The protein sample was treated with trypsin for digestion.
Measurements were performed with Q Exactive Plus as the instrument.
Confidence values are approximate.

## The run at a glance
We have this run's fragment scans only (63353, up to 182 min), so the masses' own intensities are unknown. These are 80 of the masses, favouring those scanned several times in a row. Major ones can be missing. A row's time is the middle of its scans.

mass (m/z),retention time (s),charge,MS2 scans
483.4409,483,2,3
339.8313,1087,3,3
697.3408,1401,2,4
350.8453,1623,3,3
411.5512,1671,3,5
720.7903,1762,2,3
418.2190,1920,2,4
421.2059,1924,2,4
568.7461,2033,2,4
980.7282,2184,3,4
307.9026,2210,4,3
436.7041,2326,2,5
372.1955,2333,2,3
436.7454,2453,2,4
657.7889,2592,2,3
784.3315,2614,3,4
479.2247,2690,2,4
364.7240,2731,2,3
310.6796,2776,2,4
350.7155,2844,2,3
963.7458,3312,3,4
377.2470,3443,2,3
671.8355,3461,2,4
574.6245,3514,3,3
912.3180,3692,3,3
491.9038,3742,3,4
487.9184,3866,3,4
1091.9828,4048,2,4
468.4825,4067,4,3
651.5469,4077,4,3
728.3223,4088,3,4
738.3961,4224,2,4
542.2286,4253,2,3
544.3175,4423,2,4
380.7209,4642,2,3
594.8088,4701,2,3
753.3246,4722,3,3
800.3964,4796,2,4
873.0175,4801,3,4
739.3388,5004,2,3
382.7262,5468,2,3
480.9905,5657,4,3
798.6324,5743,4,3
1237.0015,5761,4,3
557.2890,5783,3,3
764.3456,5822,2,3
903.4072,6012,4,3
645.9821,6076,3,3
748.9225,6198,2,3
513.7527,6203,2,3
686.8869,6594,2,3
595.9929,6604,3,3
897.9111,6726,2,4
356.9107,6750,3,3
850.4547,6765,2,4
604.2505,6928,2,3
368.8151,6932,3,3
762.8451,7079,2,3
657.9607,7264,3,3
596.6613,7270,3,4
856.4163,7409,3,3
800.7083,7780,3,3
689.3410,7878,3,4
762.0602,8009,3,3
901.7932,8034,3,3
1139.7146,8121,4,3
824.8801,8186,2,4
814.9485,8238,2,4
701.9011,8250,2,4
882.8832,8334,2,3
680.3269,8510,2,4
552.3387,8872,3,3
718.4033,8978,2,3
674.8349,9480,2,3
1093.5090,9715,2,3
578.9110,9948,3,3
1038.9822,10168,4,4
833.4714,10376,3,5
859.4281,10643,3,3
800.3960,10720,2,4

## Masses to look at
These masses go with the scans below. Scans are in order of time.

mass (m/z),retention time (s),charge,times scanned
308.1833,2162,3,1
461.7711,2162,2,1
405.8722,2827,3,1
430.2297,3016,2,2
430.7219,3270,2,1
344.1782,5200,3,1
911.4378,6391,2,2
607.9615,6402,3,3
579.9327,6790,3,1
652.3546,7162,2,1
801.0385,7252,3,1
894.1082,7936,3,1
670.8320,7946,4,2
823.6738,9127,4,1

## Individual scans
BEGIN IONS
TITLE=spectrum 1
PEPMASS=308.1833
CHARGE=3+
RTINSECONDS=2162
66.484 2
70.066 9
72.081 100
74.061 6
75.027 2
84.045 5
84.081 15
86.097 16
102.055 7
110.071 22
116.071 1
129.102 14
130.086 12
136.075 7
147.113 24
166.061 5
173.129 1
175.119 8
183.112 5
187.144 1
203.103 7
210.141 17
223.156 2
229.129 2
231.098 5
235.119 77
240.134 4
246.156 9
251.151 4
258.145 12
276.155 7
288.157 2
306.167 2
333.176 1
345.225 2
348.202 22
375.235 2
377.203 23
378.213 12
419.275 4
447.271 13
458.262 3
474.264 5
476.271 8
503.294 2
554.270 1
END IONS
Peak identities: {"70.066": "immonium P", "72.081": "immonium V", "74.061": "y1^2+", "84.045": "immonium E-H2O", "84.081": "immonium K-NH3", "86.097": "immonium L/I", "102.055": "immonium E", "110.071": "immonium H", "129.102": "y1-H2O", "130.086": "y1-NH3", "147.113": "y1", "203.103": "int(TE-CO)", "223.156": "int(HL-CO)", "231.098": "int(TE)", "235.119": "b2", "251.151": "int(HL)", "258.145": "y2-H2O", "276.155": "y2", "348.202": "b3", "377.203": "y3", "419.275": "a4", "447.271": "b4", "458.262": "y4-H2O", "476.271": "y4"}
Possible identities: {"PHLVVTEK": "99%"}

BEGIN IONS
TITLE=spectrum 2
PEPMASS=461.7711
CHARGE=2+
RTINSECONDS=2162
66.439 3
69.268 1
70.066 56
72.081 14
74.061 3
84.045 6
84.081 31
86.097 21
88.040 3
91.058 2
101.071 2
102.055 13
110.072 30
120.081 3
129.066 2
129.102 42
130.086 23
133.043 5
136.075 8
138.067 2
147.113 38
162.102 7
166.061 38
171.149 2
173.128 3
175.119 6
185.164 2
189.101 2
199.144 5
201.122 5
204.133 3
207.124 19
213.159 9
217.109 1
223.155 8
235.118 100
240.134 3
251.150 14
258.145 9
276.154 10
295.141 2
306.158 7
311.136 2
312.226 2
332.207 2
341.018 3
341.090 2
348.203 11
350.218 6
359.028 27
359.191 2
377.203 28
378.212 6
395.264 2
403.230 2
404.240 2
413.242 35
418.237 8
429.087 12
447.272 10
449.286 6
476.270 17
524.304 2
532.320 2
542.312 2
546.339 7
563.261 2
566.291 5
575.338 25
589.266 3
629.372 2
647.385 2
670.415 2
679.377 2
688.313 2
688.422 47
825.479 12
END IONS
The same neutral mass as scan 1, at another charge and at about the same time. Recurring here: scan 1's b2, b3, b4, y1, y2, y3 and y4.
Peak identities: {"70.066": "immonium P", "72.081": "immonium V", "74.061": "immonium T", "84.045": "immonium E-H2O", "84.081": "immonium K-NH3", "86.097": "immonium L/I", "102.055": "immonium E", "110.072": "immonium H", "129.102": "y1-H2O", "130.086": "y1-NH3", "147.113": "y1", "171.149": "int(VV-CO)", "173.128": "int(VT-CO)", "185.164": "int(LV-CO)", "199.144": "int(VV)", "201.122": "int(VT)", "207.124": "a2", "213.159": "int(LV)", "217.109": "b2-H2O", "223.155": "int(HL-CO)", "235.118": "b2", "251.150": "int(HL)", "258.145": "y2-H2O", "276.154": "y2", "312.226": "int(LVV)", "348.203": "b3", "350.218": "int(HLV)", "359.191": "y3-H2O", "377.203": "y3", "404.240": "y7-H2O^2+", "413.242": "y7^2+", "447.272": "b4", "449.286": "int(HLVV)", "476.270": "y4", "546.339": "b5", "575.338": "y5", "629.372": "b6-H2O", "647.385": "b6", "670.415": "y6-H2O", "688.422": "y6", "825.479": "y7"}
Possible identities: {"PHLVVTEK": "99%"}

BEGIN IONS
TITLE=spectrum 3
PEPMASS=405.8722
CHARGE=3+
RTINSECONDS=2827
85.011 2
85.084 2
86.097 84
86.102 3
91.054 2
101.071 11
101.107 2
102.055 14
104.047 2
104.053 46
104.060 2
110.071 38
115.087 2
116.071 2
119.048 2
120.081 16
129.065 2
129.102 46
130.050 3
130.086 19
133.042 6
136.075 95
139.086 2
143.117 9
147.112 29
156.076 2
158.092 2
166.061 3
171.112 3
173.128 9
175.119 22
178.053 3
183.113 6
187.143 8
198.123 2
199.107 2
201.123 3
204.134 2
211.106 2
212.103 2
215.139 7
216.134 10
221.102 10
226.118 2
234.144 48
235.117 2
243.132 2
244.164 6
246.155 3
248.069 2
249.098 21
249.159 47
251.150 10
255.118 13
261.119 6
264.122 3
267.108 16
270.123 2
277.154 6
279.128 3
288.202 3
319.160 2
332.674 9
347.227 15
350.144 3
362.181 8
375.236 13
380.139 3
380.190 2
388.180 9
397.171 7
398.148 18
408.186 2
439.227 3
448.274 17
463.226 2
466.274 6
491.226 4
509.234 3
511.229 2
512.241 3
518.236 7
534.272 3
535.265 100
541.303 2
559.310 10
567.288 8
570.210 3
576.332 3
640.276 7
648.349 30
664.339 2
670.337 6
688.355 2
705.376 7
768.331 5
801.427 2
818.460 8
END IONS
Peak identities: {"86.097": "immonium L/I", "101.071": "immonium Q", "101.107": "immonium K", "102.055": "immonium E", "104.053": "immonium M", "110.071": "immonium H", "129.102": "y1-H2O", "130.086": "y1-NH3", "147.112": "y1", "216.134": "y2-H2O", "234.144": "y2", "347.227": "y3", "380.139": "b3-H2O", "380.190": "int(Q(+0.98)HL)", "398.148": "b3", "448.274": "y4", "509.234": "int(Q(+0.98)HLE)", "511.229": "b4", "534.272": "y9-NH3^2+", "559.310": "y5-NH3", "576.332": "y5", "640.276": "b5", "688.355": "y6-NH3", "705.376": "y6", "768.331": "b6", "801.427": "y7-NH3", "818.460": "y7"}
Possible identities: {"MQ(+0.98)HLEQTLSK": "98%"}

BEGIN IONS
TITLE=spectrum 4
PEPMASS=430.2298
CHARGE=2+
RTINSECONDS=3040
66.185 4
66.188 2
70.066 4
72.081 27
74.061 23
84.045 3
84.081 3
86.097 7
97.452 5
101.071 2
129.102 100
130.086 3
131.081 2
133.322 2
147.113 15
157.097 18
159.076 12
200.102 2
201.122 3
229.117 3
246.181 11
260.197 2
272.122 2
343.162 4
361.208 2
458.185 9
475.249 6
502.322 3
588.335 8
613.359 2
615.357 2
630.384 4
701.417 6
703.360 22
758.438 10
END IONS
Peak identities: {"72.081": "immonium V", "84.081": "immonium K-NH3", "86.097": "immonium L/I", "129.102": "a2", "130.086": "y1-NH3", "147.113": "y1", "157.097": "b2", "201.122": "int(DL-CO)", "229.117": "int(DL)", "246.181": "y2", "272.122": "b3", "343.162": "int(DLN)", "361.208": "y3", "458.185": "int(DLND)", "475.249": "y4", "588.335": "y5", "703.360": "y6"}
Possible identities: {"GVDLNDVK": "99%"}
Probable second peptide in the scan: TGAQELLK, charge 2, m/z 430.25; its peaks: b2 159.076, y2 260.197, y4 502.322, y5 630.384, y6 701.417, y7 758.438

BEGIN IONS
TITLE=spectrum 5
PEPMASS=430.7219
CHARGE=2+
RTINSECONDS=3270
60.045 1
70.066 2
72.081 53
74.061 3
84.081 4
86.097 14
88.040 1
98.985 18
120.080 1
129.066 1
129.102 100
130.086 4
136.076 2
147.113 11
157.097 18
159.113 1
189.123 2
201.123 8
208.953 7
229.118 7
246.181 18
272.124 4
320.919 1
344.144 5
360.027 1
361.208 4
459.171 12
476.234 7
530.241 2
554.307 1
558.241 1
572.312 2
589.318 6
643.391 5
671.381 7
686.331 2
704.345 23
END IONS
Against scan 4, this peptide measures about 0.98 Da heavier. Shared peaks include scan 4's b2, b3, y1, y2 and y3. Moved by the same mass: scan 4's y4 to 476.234, y5 to 589.318, y6 to 704.345.
Peak identities: {"72.081": "immonium V", "84.081": "immonium K-NH3", "86.097": "immonium L/I", "88.040": "immonium D", "129.102": "a2", "130.086": "y1-NH3", "147.113": "y1", "157.097": "b2", "201.123": "int(DL-CO)", "229.118": "int(DL)", "246.181": "y2", "272.124": "b3", "344.144": "int(DLN(+0.98))", "361.208": "y3", "459.171": "int(DLN(+0.98)D)", "476.234": "y4", "589.318": "y5", "686.331": "y6-H2O", "704.345": "y6"}
Possible identities: {"GVDLN(+0.98)DVK": "99%"}

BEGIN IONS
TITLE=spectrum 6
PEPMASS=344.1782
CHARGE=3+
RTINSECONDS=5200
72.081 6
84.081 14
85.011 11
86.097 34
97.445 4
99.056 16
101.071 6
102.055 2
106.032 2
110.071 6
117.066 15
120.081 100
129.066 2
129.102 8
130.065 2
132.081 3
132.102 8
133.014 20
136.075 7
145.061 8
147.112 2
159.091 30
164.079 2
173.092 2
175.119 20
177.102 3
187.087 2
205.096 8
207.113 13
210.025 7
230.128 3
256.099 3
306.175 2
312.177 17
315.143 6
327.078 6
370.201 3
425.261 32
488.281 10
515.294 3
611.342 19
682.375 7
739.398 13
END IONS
Peak identities: {"86.097": "immonium L/I", "101.071": "int(GA-CO)", "110.071": "immonium H", "117.066": "a2", "120.081": "immonium F", "129.066": "int(GA)", "145.061": "b2", "159.091": "immonium W", "175.119": "y1", "177.102": "int(FG-CO)", "205.096": "int(FG)", "306.175": "y4^2+", "312.177": "y2", "315.143": "int(GAW)", "370.201": "y6^2+", "425.261": "y3", "611.342": "y4", "682.375": "y5", "739.398": "y6"}
Possible identities: {"GSFGAWLHR": "99%"}

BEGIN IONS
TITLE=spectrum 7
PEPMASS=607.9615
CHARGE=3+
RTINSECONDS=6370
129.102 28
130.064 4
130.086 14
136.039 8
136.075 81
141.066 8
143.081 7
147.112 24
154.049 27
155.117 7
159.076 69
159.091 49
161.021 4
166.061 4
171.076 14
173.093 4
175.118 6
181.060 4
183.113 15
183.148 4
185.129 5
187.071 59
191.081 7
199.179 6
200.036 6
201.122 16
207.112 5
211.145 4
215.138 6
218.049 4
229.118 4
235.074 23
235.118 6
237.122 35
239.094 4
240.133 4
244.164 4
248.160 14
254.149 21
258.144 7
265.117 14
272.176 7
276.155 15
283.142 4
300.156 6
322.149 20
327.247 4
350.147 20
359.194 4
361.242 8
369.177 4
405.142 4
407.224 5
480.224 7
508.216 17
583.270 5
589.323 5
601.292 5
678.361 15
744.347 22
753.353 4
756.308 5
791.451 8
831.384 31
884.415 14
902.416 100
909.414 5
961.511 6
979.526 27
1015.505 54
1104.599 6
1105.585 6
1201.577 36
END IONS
Peak identities: {"129.102": "y1-H2O", "130.086": "y1-NH3", "136.075": "immonium Y", "147.112": "y1", "159.076": "a2", "159.091": "immonium W", "183.113": "int(LS-H2O)", "185.129": "int(AL)", "187.071": "b2", "201.122": "int(LS)", "258.144": "y2-H2O", "276.155": "y2", "300.156": "b3", "350.147": "int(YW)", "369.177": "b4-H2O", "508.216": "int(SAYW)", "601.292": "y10^2+", "744.347": "y6", "753.353": "y13-NH3^2+", "831.384": "y7", "884.415": "y8-H2O", "902.416": "y8", "1015.505": "y9", "1201.577": "y10"}
Possible identities: {"DALSAYWIASHTTEEK": "99%"}

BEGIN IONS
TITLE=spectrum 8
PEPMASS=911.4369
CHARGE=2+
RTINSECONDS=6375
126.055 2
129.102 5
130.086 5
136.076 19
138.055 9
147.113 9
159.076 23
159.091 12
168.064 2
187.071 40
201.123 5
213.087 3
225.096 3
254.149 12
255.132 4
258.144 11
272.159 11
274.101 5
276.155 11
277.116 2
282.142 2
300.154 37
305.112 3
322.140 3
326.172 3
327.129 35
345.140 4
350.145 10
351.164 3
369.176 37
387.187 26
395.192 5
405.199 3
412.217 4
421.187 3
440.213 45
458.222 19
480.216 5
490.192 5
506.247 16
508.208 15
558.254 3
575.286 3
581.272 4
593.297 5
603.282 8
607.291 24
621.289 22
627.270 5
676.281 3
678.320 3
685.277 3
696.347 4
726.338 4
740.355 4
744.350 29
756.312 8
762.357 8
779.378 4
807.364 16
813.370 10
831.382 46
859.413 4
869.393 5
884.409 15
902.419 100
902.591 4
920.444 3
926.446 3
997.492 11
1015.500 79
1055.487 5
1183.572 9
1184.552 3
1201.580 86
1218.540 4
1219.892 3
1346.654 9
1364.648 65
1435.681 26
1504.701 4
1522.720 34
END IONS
The same neutral mass as scan 7, at another charge and at about the same time. Recurring here: that scan's b3, y1, y2, y6, y7, y8, y9 and y10.
Peak identities: {"129.102": "y1-H2O", "130.086": "y1-NH3", "136.076": "immonium Y", "147.113": "y1", "159.076": "a2", "159.091": "immonium W", "187.071": "b2", "201.123": "int(LS)", "225.096": "int(SH)", "258.144": "y2-H2O", "272.159": "a3", "276.155": "y2", "282.142": "b3-H2O", "300.154": "b3", "322.140": "int(SAY)", "369.176": "b4-H2O", "387.187": "b4", "405.199": "y3", "421.187": "int(AYW)", "440.213": "b5-H2O", "458.222": "b5", "506.247": "y4", "607.291": "y5", "621.289": "b6", "726.338": "y6-H2O", "744.350": "y6", "807.364": "b7", "813.370": "y7-H2O", "831.382": "y7", "884.409": "y8-H2O", "902.419": "y8", "920.444": "b8", "997.492": "y9-H2O", "1015.500": "y9", "1183.572": "y10-H2O", "1184.552": "y10-NH3", "1201.580": "y10", "1364.648": "y11", "1435.681": "y12", "1504.701": "y13-H2O", "1522.720": "y13"}
Possible identities: {"DALSAYWIASHTTEEK": "99%"}

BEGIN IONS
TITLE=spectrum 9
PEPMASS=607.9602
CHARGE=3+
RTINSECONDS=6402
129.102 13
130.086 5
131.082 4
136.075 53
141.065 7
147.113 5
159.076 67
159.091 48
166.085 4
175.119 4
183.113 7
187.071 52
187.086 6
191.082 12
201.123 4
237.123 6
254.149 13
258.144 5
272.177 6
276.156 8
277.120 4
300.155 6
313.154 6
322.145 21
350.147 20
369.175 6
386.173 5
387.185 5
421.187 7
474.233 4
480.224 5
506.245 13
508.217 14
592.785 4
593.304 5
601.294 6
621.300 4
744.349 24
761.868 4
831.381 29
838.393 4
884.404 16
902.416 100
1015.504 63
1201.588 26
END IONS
The same neutral mass as scan 8, in a different charge state and at about the same time. The peaks in common include scan 8's y1, y2, y4, y6, y7, y8, y9 and y10.
Peak identities: {"129.102": "y1-H2O", "130.086": "y1-NH3", "136.075": "immonium Y", "147.113": "y1", "159.076": "a2", "159.091": "immonium W", "183.113": "int(LS-H2O)", "187.071": "b2", "201.123": "int(LS)", "258.144": "y2-H2O", "276.156": "y2", "300.155": "b3", "350.147": "int(YW)", "369.175": "b4-H2O", "387.185": "b4", "421.187": "int(AYW)", "506.245": "y4", "508.217": "int(SAYW)", "592.785": "y10-NH3^2+", "601.294": "y10^2+", "621.300": "b6", "744.349": "y6", "761.868": "y13^2+", "831.381": "y7", "838.393": "b15^2+", "884.404": "y8-H2O", "902.416": "y8", "1015.504": "y9", "1201.588": "y10"}
Possible identities: {"DALSAYWIASHTTEEK": "99%"}

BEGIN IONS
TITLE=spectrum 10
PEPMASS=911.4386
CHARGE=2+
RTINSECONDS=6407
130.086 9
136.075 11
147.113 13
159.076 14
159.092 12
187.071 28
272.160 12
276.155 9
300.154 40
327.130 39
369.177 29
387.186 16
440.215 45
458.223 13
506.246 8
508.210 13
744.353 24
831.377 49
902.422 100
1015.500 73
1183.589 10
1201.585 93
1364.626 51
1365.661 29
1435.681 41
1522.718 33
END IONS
The same neutral mass as scan 7, in a different charge state. Recurring here: that scan's b3, y1, y2, y6, y7, y8, y9 and y10.
Peak identities: {"130.086": "y1-NH3", "136.075": "immonium Y", "147.113": "y1", "159.076": "a2", "159.092": "immonium W", "187.071": "b2", "272.160": "a3", "276.155": "y2", "300.154": "b3", "369.177": "b4-H2O", "387.186": "b4", "440.215": "b5-H2O", "458.223": "b5", "506.246": "y4", "744.353": "y6", "831.377": "y7", "902.422": "y8", "1015.500": "y9", "1183.589": "y10-H2O", "1201.585": "y10", "1364.626": "y11", "1435.681": "y12", "1522.718": "y13"}
Possible identities: {"DALSAYWIASHTTEEK": "99%"}

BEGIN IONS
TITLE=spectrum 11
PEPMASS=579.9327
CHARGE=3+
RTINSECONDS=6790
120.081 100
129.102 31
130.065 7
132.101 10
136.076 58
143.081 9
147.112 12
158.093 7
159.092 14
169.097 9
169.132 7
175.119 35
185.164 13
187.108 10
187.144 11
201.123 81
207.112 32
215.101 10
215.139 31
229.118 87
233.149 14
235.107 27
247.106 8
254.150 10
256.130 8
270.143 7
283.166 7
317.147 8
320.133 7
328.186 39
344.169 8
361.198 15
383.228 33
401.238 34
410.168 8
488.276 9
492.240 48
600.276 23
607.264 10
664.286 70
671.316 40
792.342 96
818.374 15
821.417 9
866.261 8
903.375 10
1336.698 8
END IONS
Peak identities: {"120.081": "immonium F", "158.093": "y1-NH3", "159.092": "immonium W", "175.119": "y1", "207.112": "a2", "235.107": "b2", "344.169": "y2-NH3", "361.198": "y2", "492.240": "y3", "600.276": "b5", "607.264": "y4", "664.286": "y5", "671.316": "b6", "792.342": "y7", "818.374": "b7", "903.375": "y8-NH3"}
Possible identities: {"SFVHEAFQGAGDMWR": "99%"}

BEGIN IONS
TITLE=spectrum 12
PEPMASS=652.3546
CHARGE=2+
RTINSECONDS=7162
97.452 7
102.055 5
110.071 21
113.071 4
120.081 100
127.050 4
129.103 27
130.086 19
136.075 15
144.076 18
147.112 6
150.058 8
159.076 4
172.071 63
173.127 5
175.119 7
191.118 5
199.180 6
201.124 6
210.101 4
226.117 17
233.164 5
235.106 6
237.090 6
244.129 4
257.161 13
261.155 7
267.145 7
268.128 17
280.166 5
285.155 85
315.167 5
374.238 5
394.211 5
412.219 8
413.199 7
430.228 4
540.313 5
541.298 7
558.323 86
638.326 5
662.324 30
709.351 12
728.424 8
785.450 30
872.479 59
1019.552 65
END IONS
Peak identities: {"120.081": "immonium F", "129.103": "y1-H2O", "130.086": "y1-NH3", "144.076": "a2", "147.112": "y1", "172.071": "b2", "173.127": "int(SL-CO)", "201.124": "int(SL)", "235.106": "int(FS)", "244.129": "y2-NH3", "257.161": "a3", "261.155": "y2", "267.145": "b3-H2O", "268.128": "b3-NH3", "285.155": "b3", "315.167": "int(SLN)", "374.238": "y3", "412.219": "int(PSLN)", "540.313": "y5-H2O", "541.298": "y5-NH3", "558.323": "y5", "728.424": "y7", "785.450": "y8", "872.479": "y9", "1019.552": "y10"}
Possible identities: {"NGLFSGGLPSLNK": "99%"}

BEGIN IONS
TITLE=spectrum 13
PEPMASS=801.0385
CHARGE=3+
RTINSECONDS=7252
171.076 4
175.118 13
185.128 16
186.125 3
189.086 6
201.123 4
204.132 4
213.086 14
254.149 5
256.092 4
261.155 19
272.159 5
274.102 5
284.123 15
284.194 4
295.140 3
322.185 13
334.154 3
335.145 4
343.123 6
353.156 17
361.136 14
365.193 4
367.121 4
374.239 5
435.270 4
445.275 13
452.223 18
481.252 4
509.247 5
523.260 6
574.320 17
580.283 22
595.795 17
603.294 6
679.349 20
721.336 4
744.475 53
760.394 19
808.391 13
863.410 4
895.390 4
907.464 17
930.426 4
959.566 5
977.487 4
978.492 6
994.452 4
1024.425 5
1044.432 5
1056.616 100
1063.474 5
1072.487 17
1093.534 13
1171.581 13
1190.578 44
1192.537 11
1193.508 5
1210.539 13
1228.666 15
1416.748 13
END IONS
Peak identities: nothing assigned
Possible identities: no reliable match

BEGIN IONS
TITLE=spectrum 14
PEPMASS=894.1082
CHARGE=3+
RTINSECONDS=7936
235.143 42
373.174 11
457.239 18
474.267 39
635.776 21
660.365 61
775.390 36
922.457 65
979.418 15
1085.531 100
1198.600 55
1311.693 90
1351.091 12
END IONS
Peak identities: {"235.143": "a2", "373.174": "b6-H2O^2+", "457.239": "y4-NH3", "474.267": "y4", "635.776": "b11^2+", "660.365": "y6", "775.390": "y7", "922.457": "y8", "979.418": "b8", "1085.531": "y9", "1198.600": "y10", "1311.693": "y11"}
Possible identities: {"YVSHFETDGPHVLLYFDSVPTTR": "90%"}

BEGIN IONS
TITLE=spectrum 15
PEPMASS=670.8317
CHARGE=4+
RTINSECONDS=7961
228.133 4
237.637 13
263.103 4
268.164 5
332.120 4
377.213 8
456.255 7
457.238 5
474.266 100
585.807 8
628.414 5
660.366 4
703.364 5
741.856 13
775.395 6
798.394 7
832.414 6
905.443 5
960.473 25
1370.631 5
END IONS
Same neutral mass as scan 14, at another charge and at about the same time. Recurring here: scan 14's y4, y6 and y7.
Peak identities: {"237.637": "y4^2+", "263.103": "int(FD)", "377.213": "y3", "456.255": "y4-H2O", "457.238": "y4-NH3", "474.266": "y4", "660.366": "y6", "741.856": "b13^2+", "775.395": "y7", "798.394": "b14^2+"}
Possible identities: {"YVSHFETDGPHVLLYFDSVPTTR": "90%"}

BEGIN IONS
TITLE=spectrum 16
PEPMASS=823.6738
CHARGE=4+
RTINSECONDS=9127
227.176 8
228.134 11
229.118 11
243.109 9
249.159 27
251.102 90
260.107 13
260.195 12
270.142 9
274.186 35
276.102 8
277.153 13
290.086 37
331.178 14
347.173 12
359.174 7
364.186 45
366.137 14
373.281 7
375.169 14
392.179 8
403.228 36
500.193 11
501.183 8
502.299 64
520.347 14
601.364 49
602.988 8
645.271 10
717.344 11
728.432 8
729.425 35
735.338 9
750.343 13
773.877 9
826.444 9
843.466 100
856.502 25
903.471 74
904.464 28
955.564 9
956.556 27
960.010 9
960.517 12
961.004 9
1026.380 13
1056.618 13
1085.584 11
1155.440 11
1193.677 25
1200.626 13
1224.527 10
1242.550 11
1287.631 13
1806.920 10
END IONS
Peak identities: {"251.102": "b2", "260.195": "y2", "364.186": "b3", "373.281": "y3", "392.179": "int(YLD)", "500.193": "int(PC(+57.02)NQ)", "520.347": "y4", "728.432": "y6", "856.502": "y7", "903.471": "y15^2+", "955.564": "y8", "960.010": "y16^2+", "960.517": "y16^2+ isotope", "1056.618": "y9", "1193.677": "y10", "1242.550": "b11-H2O"}
Possible identities: {"SYIYLDTETSSILPC(+57.02)NQIHTVQAHFILK": "90%"}

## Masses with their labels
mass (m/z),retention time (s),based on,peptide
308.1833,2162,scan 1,PHLVVTEK
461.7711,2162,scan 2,PHLVVTEK
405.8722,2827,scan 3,MQ(+0.98)HLEQTLSK
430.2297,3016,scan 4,GVDLNDVK
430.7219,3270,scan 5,GVDLN(+0.98)DVK
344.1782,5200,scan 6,GSFGAWLHR
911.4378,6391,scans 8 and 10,DALSAYWIASHTTEEK
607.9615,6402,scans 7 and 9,DALSAYWIASHTTEEK
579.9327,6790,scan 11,SFVHEAFQGAGDMWR
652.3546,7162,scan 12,NGLFSGGLPSLNK
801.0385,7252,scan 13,not assigned
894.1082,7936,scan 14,YVSHFETDGPHVLLYFDSVPTTR
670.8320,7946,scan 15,YVSHFETDGPHVLLYFDSVPTTR
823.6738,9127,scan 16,SYIYLDTETSSILPC(+57.02)NQIHTVQAHFILK